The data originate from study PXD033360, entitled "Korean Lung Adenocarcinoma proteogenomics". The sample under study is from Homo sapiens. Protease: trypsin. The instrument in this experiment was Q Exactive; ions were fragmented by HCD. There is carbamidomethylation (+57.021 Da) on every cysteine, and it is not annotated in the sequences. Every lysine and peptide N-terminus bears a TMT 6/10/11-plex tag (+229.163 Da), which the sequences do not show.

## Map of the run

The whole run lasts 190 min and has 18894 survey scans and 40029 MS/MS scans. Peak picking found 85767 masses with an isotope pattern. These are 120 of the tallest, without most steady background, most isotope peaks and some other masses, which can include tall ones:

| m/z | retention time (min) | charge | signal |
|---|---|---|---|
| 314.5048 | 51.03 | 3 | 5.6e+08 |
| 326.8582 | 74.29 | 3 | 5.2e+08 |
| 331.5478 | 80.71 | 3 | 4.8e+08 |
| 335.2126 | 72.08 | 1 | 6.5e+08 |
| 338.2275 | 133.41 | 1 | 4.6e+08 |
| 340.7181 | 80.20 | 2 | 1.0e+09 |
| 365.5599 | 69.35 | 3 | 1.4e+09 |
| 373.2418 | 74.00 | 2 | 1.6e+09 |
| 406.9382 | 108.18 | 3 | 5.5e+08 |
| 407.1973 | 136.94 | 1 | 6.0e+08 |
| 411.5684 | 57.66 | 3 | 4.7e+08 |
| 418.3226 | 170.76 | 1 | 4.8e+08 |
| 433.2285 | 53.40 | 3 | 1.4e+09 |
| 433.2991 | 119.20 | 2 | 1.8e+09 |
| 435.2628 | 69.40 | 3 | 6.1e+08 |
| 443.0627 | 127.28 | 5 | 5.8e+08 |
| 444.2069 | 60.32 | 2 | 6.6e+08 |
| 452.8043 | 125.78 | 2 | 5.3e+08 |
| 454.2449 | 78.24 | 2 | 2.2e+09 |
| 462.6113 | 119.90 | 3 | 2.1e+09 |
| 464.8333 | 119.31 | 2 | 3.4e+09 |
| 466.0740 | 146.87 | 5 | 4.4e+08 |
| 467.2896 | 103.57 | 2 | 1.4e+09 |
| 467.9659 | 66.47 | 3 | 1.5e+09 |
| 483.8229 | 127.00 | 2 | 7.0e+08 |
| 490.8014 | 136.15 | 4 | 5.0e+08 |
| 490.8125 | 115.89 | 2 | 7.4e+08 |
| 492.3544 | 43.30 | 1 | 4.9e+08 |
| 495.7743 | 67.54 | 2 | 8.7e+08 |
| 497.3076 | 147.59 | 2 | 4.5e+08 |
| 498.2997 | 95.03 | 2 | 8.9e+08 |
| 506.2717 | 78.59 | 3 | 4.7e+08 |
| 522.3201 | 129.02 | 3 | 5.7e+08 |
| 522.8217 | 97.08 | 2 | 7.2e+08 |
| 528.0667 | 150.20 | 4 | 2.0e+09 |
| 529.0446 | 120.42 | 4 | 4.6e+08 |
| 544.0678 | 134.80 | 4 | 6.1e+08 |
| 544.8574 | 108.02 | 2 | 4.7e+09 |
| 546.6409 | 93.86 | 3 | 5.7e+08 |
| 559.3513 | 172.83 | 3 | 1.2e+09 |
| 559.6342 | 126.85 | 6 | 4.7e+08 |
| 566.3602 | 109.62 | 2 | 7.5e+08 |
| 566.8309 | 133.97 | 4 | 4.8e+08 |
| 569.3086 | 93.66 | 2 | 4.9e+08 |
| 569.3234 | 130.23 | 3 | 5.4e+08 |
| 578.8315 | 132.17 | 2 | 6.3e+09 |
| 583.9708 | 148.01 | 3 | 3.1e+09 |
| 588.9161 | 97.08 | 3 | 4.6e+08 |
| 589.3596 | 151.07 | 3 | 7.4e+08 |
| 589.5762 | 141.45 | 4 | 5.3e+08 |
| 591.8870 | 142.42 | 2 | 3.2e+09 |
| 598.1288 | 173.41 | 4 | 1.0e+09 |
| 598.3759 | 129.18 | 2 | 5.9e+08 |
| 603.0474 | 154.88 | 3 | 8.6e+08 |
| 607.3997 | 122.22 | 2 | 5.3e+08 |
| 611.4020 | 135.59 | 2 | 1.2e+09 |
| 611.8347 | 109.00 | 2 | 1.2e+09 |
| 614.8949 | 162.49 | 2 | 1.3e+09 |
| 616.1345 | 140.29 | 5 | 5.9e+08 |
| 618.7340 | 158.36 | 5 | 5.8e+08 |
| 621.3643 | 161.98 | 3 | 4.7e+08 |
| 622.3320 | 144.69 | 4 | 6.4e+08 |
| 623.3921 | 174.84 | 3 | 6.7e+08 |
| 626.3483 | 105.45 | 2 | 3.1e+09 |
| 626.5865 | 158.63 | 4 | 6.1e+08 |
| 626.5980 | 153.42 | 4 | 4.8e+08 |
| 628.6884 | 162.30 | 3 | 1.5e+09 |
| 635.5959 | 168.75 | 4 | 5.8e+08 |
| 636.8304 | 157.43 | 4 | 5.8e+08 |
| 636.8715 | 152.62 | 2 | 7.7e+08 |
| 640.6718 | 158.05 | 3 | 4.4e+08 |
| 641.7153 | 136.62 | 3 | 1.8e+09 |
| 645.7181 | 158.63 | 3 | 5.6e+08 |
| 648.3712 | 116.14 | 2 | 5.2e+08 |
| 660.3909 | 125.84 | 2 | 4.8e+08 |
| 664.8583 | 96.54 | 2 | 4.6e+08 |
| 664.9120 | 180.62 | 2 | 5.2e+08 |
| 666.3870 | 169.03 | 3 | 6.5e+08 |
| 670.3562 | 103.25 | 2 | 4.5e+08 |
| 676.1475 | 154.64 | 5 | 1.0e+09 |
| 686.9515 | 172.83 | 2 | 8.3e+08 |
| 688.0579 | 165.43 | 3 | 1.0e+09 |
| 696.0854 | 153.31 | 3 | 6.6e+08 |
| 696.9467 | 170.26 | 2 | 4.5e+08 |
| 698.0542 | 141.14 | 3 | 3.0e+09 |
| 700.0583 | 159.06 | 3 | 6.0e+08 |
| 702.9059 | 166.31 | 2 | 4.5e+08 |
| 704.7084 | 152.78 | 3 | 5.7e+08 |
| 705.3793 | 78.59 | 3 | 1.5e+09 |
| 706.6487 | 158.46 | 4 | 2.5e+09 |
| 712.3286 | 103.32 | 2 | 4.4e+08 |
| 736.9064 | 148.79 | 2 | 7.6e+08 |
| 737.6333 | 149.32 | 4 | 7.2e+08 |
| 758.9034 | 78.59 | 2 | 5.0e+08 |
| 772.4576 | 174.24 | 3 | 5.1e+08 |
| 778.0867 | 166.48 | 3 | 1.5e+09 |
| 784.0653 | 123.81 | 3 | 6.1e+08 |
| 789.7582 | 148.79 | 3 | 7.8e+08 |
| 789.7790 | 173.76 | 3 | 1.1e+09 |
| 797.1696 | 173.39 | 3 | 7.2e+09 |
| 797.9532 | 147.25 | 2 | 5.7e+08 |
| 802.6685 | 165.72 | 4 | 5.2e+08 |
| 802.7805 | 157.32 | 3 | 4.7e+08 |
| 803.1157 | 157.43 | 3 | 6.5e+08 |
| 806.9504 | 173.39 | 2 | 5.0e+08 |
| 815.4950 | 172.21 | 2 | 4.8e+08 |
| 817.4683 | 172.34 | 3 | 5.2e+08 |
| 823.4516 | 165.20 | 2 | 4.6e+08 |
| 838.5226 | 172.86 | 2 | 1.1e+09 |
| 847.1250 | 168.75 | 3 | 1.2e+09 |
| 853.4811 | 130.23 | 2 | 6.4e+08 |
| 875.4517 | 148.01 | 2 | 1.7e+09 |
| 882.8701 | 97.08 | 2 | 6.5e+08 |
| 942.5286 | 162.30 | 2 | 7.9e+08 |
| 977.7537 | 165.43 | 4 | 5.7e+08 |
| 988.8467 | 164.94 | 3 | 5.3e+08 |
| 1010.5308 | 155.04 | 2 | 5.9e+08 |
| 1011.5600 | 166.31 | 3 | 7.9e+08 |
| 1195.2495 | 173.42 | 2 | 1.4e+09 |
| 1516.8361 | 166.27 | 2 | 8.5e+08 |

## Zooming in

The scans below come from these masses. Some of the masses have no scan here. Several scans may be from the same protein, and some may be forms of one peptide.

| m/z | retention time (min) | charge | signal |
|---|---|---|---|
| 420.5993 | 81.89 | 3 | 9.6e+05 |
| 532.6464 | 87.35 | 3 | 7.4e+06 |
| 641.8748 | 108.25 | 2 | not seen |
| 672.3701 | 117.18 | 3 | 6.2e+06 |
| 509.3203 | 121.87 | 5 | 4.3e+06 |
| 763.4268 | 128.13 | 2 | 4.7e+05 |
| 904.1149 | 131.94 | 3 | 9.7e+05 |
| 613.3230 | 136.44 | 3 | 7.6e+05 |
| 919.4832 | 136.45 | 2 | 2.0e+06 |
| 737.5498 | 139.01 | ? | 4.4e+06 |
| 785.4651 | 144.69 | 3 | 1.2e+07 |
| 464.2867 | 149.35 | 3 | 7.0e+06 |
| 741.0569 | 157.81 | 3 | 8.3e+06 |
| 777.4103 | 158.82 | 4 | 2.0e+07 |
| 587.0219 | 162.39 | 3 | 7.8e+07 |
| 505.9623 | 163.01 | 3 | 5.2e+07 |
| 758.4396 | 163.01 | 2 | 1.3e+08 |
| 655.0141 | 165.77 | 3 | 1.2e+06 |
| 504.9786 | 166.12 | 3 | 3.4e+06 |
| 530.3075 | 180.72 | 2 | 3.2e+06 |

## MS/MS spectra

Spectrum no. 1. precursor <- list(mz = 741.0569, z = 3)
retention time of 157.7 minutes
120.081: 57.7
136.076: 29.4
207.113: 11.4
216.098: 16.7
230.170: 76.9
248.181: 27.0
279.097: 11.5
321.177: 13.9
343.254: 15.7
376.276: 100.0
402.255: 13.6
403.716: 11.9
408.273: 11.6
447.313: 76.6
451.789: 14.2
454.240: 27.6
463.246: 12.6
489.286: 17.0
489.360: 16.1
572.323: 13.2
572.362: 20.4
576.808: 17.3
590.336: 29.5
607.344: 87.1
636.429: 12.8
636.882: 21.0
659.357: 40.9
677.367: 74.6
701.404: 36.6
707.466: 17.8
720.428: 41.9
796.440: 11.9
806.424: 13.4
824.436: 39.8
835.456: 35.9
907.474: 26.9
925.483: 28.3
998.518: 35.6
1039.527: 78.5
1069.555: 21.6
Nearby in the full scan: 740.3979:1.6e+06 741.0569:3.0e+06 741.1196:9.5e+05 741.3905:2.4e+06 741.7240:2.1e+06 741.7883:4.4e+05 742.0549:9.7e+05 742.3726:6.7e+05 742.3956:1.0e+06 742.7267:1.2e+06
Candidates, best first:
1. TASTSFTNIAYDLCAK (0.99)
Protein: Heparan sulfate 2-O-sulfotransferase 1 (HS2ST1, Q7LGA3)
Fragment ions:
376.276 → y1
607.344 → y3
1039.527 → b8
230.170 → intact tag
447.313 → y2
677.367 → b5
120.081 → imm. F
720.428 → y4
659.357 → b5-H2O
824.436 → b6
835.456 → y5
998.518 → y6
590.336 → b4
136.076 → imm. Y
925.483 → b7
907.474 → b7-H2O
1069.555 → y7
489.286 → b3
216.098 → int. TN
402.255 → b2
806.424 → b6-H2O
572.323 → b4-H2O
796.440 → a6
279.097 → int. YD

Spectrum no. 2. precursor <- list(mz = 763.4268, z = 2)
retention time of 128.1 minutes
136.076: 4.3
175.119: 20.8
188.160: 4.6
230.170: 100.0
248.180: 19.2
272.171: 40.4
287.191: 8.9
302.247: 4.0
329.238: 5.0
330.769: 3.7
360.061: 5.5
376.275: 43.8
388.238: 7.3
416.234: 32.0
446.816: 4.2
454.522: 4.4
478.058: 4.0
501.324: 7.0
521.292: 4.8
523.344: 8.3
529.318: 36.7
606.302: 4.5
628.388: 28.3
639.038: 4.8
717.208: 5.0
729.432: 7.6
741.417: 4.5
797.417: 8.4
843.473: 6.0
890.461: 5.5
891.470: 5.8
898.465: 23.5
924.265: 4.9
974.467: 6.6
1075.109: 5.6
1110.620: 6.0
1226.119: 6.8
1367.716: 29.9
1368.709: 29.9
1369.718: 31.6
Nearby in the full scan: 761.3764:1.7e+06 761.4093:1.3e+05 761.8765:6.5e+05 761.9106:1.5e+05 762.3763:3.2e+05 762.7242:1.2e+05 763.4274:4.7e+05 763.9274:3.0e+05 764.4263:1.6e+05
Candidates, best first:
1. GELVTNCFK (0.99)
Protein: Cullin-1 (CUL1, Q13616)
Fragment ions:
230.170 → intact tag
376.275 → y1
529.318 → b3
416.234 → b2
628.388 → b4
898.465 → y5
287.191 → b1
797.417 → y4
523.344 → y2
729.432 → b5
388.238 → a2
501.324 → a3
1110.620 → y7
843.473 → b6

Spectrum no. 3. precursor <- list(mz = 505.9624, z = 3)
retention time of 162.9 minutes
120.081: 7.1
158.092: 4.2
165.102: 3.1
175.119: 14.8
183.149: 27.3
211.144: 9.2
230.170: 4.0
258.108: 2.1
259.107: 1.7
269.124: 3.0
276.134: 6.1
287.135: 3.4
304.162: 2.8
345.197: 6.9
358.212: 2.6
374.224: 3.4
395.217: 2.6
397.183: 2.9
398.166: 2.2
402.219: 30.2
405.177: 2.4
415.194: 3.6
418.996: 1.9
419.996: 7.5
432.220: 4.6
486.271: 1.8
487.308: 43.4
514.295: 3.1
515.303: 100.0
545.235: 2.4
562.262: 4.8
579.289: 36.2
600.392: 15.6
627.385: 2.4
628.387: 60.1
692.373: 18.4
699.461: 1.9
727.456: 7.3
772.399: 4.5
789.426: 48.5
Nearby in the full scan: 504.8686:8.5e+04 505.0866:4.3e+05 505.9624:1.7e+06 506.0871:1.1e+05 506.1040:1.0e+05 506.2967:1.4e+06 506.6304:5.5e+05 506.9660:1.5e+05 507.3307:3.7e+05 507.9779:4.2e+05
Candidates, best first:
1. DGLIVPIFQER (0.99)
Protein: Tissue alpha-L-fucosidase (FUCA1, P04066)
Fragment ions:
515.303 → b3
628.387 → b4
789.426 → y6
487.308 → a3
579.289 → y4
402.219 → b2
183.149 → int. PI-CO
692.373 → y5
600.392 → a4
175.119 → y1
211.144 → int. PI
727.456 → b5
120.081 → imm. F
345.197 → b1
276.134 → int. FQ
562.262 → y4-NH3
432.220 → y3
772.399 → y6-NH3
158.092 → y1-NH3
230.170 → intact tag
415.194 → y3-NH3
287.135 → y2-NH3
374.224 → a2
304.162 → y2
395.217 → y6++
358.212 → int. PIF
405.177 → int. FQE
258.108 → int. QE
699.461 → a5
486.271 → int. PIFQ

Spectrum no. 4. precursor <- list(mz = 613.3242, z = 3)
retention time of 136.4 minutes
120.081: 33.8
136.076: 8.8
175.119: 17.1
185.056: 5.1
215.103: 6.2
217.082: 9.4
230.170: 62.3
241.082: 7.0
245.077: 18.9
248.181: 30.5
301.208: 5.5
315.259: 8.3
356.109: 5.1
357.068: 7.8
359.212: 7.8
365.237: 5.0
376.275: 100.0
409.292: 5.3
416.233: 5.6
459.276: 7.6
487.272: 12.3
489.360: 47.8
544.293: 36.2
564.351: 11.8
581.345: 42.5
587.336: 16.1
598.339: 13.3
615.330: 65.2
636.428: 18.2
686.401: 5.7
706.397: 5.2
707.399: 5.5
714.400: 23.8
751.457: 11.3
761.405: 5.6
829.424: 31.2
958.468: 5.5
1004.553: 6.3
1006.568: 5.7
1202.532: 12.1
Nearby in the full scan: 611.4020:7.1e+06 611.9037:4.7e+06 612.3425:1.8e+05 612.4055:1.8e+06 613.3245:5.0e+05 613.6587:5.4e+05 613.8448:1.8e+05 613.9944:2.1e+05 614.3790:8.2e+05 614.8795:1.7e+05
Candidates, best first:
1. EGAGAVDEEDFIK (0.99)
Protein: CLIP-associating protein 1 (CLASP1, Q7Z460)
Fragment ions:
376.275 → y1
615.330 → b5
230.170 → intact tag
489.360 → y2
544.293 → b4
120.081 → imm. F
829.424 → b7
714.400 → b6
245.077 → int. DE
636.428 → y3
587.336 → a5
487.272 → b3
1202.532 → b10
751.457 → y4
217.082 → int. DE-CO
359.212 → b1
459.276 → a3
215.103 → int. VD
686.401 → a6
416.233 → b2
958.468 → b8

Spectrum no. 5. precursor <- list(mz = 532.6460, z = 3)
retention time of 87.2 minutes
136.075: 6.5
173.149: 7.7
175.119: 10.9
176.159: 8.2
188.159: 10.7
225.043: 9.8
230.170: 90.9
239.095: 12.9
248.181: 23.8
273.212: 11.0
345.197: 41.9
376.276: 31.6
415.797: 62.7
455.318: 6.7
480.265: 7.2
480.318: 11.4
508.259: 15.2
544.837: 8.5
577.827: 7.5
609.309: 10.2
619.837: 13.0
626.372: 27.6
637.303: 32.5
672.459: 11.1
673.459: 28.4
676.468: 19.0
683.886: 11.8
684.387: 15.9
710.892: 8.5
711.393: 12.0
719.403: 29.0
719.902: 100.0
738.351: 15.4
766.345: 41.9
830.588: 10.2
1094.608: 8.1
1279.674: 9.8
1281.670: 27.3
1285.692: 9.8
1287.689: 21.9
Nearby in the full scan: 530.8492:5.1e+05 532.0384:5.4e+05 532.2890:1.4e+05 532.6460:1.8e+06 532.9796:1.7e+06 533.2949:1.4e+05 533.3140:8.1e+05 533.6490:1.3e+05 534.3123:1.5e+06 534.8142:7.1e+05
Candidates, best first:
1. DYEEPKK (0.99)
Protein: Protein sel-1 homolog 1 (SEL1L, Q9UBV2)
Fragment ions:
230.170 → intact tag
415.797 → y3++
345.197 → b1
766.345 → b4
637.303 → b3
376.276 → y1
626.372 → y6++
738.351 → a4
508.259 → b2
480.318 → y4++
830.588 → y3
609.309 → a3
544.837 → y5++
480.265 → a2
136.075 → imm. Y

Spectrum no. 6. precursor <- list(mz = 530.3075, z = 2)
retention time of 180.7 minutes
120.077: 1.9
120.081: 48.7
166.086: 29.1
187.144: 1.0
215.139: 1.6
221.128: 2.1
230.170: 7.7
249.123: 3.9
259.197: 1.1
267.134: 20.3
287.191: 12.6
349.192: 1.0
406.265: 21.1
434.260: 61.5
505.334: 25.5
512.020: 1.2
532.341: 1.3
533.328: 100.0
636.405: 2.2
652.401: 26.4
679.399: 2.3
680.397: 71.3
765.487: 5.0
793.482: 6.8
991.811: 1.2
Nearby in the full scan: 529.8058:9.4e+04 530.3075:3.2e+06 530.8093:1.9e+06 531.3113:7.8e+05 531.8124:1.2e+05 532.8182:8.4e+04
Candidates, best first:
1. GFVFITF (0.50)
2. GFVFLTF (0.50)
The I/L forms fit the peaks equally well.
Protein: Isoform 2 of Heterogeneous nuclear ribonucleoprotein A/B (HNRNPAB, Q99729-2) (or a close relative)
Fragment ions (best match):
533.328 → b3
680.397 → b4
434.260 → b2
120.081 → imm. F
166.086 → y1
652.401 → a4
505.334 → a3
406.265 → a2
267.134 → y2
287.191 → b1
230.170 → intact tag
793.482 → b5
765.487 → a5
249.123 → y2-H2O
215.139 → int. IT
259.197 → a1
187.144 → int. IT-CO

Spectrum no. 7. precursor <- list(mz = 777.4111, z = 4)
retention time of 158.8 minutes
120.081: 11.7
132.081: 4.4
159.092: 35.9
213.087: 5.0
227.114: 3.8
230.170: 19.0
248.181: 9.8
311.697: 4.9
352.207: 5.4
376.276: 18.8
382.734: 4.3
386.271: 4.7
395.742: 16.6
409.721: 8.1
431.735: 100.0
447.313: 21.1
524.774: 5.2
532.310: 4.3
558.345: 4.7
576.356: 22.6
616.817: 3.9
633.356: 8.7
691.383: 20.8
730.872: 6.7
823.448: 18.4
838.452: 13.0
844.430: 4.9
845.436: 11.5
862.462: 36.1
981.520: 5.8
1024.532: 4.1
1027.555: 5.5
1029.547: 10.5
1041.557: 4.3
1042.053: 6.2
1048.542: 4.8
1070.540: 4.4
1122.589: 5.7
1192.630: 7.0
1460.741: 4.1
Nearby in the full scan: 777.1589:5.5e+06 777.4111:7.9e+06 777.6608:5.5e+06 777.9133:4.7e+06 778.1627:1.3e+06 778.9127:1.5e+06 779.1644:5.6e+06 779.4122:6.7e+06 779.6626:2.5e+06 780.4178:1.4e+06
Candidates, best first:
1. RYTPDWPSLDSRPLPAWFDEAK selected as M+1 (0.99)
Protein: Tissue alpha-L-fucosidase (FUCA1, P04066)
Fragment ions:
431.735 → b5++
862.462 → b5
159.092 → imm. W
576.356 → y3
447.313 → y2
691.383 → y4
230.170 → intact tag
376.276 → y1
823.448 → y12++
838.452 → y5
120.081 → imm. F
845.436 → b5-NH3
1029.547 → y16++
633.356 → b3-NH3
1192.630 → y8
730.872 → b10++
1042.053 → b16++ isotope
1122.589 → y17++
524.774 → b6++
213.087 → int. PD
1048.542 → b6
558.345 → y3-H2O
386.271 → b1
532.310 → b2-NH3
1041.557 → b16++
1460.741 → b10
1024.532 → y6
616.817 → b8++

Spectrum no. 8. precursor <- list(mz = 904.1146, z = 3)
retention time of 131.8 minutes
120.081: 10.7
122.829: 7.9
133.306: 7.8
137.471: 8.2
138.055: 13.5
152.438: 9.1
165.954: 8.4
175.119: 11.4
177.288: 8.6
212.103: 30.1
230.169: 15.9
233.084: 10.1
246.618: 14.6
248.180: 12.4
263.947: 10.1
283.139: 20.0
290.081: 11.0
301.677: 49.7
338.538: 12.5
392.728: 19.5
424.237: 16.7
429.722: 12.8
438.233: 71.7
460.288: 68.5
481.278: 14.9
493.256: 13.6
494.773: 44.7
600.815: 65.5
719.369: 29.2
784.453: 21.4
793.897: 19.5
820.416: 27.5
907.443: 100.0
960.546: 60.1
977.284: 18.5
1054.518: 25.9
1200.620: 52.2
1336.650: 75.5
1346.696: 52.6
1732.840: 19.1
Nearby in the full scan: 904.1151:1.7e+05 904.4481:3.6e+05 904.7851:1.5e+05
Candidates, best first:
1. RTDICLPDSSPNAFSTSGDVVSR (0.99)
Protein: Protein salvador homolog 1 (SAV1, Q9H4B6)
Fragment ions:
907.443 → y9
1336.650 → y13
438.233 → b5++
460.288 → y4
600.815 → b8++
1200.620 → b8
301.677 → b3++
494.773 → b6++
212.103 → int. PN
719.369 → y7
820.416 → y8
1054.518 → y10
283.139 → int. PNA
230.169 → intact tag
429.722 → b5-NH3++
175.119 → y1
120.081 → imm. F

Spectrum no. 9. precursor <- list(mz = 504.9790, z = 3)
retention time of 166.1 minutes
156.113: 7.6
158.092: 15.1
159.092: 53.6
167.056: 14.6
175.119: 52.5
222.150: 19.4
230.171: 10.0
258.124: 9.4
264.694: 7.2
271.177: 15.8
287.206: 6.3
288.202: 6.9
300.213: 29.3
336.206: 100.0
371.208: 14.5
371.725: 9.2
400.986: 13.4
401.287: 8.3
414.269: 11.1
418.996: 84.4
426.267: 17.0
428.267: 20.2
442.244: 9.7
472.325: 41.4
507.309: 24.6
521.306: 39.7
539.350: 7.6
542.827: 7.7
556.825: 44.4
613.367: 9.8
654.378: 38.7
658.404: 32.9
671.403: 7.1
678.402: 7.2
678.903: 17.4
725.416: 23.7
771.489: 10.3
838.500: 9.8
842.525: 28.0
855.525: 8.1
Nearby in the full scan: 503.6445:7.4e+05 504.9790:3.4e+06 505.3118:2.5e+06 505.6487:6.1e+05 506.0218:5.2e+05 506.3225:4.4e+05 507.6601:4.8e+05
Candidates, best first:
1. GRLDALWALLR (0.99)
Protein: Anthrax toxin receptor 2 (ANTXR2, P58335)
Fragment ions:
336.206 → b4++
159.092 → imm. W
175.119 → y1
556.825 → b8++
472.325 → y4
521.306 → b7++
654.378 → b4-NH3
658.404 → y5
842.525 → y7
725.416 → b5-NH3
428.267 → b6++
222.150 → b2++
426.267 → b2-NH3
271.177 → y2-NH3
158.092 → y1-NH3
371.208 → int. ALW
771.489 → y6
230.171 → intact tag
613.367 → b9++
838.500 → b6-NH3
442.244 → int. ALWA
258.124 → int. WA
371.725 → b5++
401.287 → y3
855.525 → b6
539.350 → b3-NH3
671.403 → b4
288.202 → y2

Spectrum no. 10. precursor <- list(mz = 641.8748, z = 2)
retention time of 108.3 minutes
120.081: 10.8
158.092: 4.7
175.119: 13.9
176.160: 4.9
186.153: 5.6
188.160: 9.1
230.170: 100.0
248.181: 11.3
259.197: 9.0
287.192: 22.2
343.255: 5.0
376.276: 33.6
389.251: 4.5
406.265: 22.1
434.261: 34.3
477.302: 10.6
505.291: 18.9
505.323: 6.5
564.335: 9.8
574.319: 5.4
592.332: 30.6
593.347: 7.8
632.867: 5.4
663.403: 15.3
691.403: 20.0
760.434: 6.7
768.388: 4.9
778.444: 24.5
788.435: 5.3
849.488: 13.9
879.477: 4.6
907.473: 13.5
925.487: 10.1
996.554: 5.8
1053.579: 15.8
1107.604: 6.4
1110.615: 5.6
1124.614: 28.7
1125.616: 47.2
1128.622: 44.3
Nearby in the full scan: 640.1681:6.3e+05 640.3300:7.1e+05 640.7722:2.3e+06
Candidates, best first:
1. GFASVSEK (0.99)
Protein: Dynein axonemal assembly factor 10 (DNAAF10, Q96MX6)
Fragment ions:
230.170 → intact tag
434.261 → b2
376.276 → y1
592.332 → b4
778.444 → b6
287.192 → b1
406.265 → a2
691.403 → b5
505.291 → b3
663.403 → a5
849.488 → y6
907.473 → b7
120.081 → imm. F
477.302 → a3
564.335 → a4
259.197 → a1
760.434 → b6-H2O
505.323 → y2
996.554 → y7
632.867 → p-H2O++
574.319 → b4-H2O
879.477 → a7

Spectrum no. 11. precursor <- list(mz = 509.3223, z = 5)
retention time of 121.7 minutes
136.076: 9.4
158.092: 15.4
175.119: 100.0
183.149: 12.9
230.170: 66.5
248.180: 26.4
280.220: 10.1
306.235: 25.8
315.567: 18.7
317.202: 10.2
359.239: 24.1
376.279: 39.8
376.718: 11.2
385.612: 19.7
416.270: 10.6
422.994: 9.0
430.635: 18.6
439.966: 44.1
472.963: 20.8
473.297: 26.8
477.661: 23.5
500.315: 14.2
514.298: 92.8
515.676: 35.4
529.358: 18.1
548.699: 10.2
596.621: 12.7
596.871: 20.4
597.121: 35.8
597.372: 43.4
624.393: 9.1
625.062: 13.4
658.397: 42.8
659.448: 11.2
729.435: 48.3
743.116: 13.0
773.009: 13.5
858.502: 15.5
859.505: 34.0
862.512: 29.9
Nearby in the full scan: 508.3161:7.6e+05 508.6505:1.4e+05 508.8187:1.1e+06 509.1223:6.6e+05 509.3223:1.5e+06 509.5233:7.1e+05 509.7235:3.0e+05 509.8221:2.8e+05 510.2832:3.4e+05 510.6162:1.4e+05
Candidates, best first:
1. KKPIYINVIRDPIER selected as M+1 (0.99)
Protein: Heparan sulfate 2-O-sulfotransferase 1 (HS2ST1, Q7LGA3)
Fragment ions:
175.119 → y1
514.298 → y4
230.170 → intact tag
439.966 → b5+++
515.676 → b7+++
477.661 → b6+++
385.612 → b4+++
315.567 → b2+++
158.092 → y1-NH3
773.009 → b7++
659.448 → b5++
548.699 → b8+++
136.076 → imm. Y

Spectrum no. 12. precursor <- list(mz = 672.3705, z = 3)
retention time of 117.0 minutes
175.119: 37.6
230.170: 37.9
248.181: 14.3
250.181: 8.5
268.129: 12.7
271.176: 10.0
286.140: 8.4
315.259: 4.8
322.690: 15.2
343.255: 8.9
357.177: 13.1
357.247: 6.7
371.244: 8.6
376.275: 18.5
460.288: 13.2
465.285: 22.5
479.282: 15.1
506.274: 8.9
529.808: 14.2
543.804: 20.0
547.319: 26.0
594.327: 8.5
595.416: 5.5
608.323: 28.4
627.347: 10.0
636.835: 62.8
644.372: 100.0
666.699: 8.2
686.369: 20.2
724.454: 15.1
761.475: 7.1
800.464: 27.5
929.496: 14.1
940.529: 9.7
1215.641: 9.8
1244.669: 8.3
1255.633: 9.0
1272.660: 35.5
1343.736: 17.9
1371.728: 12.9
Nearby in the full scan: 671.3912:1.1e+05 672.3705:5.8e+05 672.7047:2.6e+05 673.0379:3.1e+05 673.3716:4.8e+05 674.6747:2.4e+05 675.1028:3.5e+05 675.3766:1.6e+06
Candidates, best first:
1. IRLESEEEGVPSTAIR (0.99)
Protein: Cyclin-dependent kinase 1 (CDK1, P06493)
Fragment ions:
644.372 → y6
636.835 → b9++
230.170 → intact tag
175.119 → y1
1272.660 → b9
608.323 → b8++
800.464 → y8
547.319 → y5
686.369 → b10++
543.804 → b7++
1343.736 → a10
322.690 → y6++
479.282 → b6++
724.454 → b4-NH3
929.496 → y9
460.288 → y4
357.177 → int. PSTA
1371.728 → b10
268.129 → int. EGV-H2O
627.347 → y6-NH3
271.176 → y2-NH3
1215.641 → b8
940.529 → b6-NH3
1255.633 → b9-NH3
343.255 → b1
371.244 → b4++
250.181 → b2++
286.140 → int. EGV
1244.669 → a9
666.699 → p-NH3+++
595.416 → b3-NH3
315.259 → a1

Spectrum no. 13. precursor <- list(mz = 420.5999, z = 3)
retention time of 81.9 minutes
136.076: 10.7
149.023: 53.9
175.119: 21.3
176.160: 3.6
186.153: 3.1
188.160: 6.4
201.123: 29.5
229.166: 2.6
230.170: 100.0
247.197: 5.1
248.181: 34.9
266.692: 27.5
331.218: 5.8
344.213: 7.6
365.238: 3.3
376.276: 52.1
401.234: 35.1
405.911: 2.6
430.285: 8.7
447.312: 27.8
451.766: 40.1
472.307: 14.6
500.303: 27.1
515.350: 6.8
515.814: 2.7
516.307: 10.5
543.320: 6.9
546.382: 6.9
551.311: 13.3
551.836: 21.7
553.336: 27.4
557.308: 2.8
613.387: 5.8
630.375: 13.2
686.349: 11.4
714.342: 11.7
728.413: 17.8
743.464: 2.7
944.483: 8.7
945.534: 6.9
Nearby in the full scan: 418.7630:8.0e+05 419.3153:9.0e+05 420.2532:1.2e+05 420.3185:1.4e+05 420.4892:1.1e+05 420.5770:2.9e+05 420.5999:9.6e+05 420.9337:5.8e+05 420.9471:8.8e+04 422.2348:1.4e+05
Candidates, best first:
1. NGVLDRK (0.99)
Protein: Cingulin-like protein 1 (CGNL1, Q0VF96)
Fragment ions:
230.170 → intact tag
376.276 → y1
401.234 → b2
266.692 → y2++
500.303 → b3
728.413 → b5
472.307 → a3
630.375 → y3-NH3
430.285 → y5++
344.213 → b1
515.350 → y2-NH3
613.387 → b4
743.464 → y4-NH3

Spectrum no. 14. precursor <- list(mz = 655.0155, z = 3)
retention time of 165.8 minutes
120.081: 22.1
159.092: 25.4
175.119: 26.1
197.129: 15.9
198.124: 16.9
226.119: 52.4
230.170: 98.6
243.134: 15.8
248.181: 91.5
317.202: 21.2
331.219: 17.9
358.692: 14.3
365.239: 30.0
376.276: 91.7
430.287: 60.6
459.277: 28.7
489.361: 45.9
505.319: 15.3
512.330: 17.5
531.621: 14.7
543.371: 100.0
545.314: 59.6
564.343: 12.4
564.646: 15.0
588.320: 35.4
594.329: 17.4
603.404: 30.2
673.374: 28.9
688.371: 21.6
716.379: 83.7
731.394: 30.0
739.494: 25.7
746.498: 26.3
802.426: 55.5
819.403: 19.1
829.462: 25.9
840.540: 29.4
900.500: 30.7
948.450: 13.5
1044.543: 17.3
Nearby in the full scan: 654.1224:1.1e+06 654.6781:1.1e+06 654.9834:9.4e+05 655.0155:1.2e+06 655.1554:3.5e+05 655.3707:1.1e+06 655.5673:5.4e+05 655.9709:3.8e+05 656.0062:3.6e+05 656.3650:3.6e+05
Candidates, best first: no peptide assigned

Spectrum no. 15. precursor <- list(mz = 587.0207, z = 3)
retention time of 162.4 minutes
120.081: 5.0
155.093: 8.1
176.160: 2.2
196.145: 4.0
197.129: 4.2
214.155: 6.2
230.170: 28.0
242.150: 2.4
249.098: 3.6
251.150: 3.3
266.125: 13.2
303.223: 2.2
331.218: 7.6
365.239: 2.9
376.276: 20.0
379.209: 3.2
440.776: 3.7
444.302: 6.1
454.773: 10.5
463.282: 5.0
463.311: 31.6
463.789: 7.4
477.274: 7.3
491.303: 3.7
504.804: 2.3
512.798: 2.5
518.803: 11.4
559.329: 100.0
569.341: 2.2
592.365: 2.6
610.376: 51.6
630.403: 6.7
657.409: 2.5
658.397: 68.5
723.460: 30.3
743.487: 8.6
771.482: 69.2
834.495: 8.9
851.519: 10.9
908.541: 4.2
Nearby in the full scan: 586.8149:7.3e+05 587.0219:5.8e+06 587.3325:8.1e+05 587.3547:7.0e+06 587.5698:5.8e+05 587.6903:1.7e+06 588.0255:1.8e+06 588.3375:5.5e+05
Candidates, best first:
1. TLDVLHQIFSK (0.99)
Protein: Polypyrimidine tract-binding protein 1 (PTBP1, P26599) (or a close relative)
Fragment ions:
559.329 → b3
771.482 → b5
658.397 → b4
610.376 → y3
463.311 → y2
723.460 → y4
230.170 → intact tag
376.276 → y1
266.125 → int. HQ
518.803 → b7++
851.519 → y5
454.773 → b6++
834.495 → y5-NH3
743.487 → a5
331.218 → b1
630.403 → a4
214.155 → int. QI-CO
444.302 → b2
120.081 → imm. F
908.541 → b6
251.150 → int. LH
379.209 → int. LHQ
592.365 → y3-H2O
242.150 → int. QI
303.223 → a1

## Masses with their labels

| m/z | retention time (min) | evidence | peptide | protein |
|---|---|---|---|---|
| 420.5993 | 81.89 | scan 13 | NGVLDRK | CGNL1 |
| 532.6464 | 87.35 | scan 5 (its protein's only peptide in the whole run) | DYEEPKK | SEL1L (rests on one peptide) |
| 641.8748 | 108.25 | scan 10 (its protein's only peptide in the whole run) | GFASVSEK | DNAAF10 (rests on one peptide) |
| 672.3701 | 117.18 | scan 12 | IRLESEEEGVPSTAIR | CDK1 |
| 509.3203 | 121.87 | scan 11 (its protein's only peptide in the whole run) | KKPIYINVIRDPIER selected as M+1 | HS2ST1 (rests on one peptide) |
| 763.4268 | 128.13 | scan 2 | GELVTNCFK | CUL1 |
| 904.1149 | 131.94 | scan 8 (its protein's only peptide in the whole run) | RTDICLPDSSPNAFSTSGDVVSR | SAV1 (rests on one peptide) |
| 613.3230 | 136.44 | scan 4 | EGAGAVDEEDFIK | CLASP1 |
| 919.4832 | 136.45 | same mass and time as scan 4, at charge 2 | EGAGAVDEEDFIK | CLASP1 |
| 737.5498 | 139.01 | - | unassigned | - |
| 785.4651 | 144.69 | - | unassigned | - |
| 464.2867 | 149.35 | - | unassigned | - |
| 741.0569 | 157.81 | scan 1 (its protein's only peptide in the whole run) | TASTSFTNIAYDLCAK | HS2ST1 (rests on one peptide) |
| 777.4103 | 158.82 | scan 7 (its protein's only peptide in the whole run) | RYTPDWPSLDSRPLPAWFDEAK selected as M+1 | FUCA1 (rests on one peptide) |
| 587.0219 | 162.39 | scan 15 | TLDVLHQIFSK | PTBP1 (or a close relative) |
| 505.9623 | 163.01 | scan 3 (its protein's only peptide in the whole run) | DGLIVPIFQER | FUCA1 (rests on one peptide) |
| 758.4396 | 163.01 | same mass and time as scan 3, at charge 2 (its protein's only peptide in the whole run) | DGLIVPIFQER | FUCA1 (rests on one peptide) |
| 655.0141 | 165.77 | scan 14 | unassigned | - |
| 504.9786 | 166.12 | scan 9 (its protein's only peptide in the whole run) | GRLDALWALLR | ANTXR2 (rests on one peptide) |
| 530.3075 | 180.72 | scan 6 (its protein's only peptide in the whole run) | GFVFITF (I or L uncertain) | HNRNPAB (or a close relative) (rests on one peptide) |

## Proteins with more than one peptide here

- Scans 1 and 11: 2 peptides of Heparan sulfate 2-O-sulfotransferase 1 (HS2ST1, Q7LGA3). These scans cover residues 84-99 and 155-169 of its 356 residues.
- Scans 3 and 7: 2 peptides of Tissue alpha-L-fucosidase (FUCA1, P04066). These scans cover residues 36-57 and 344-354 of its 466 residues.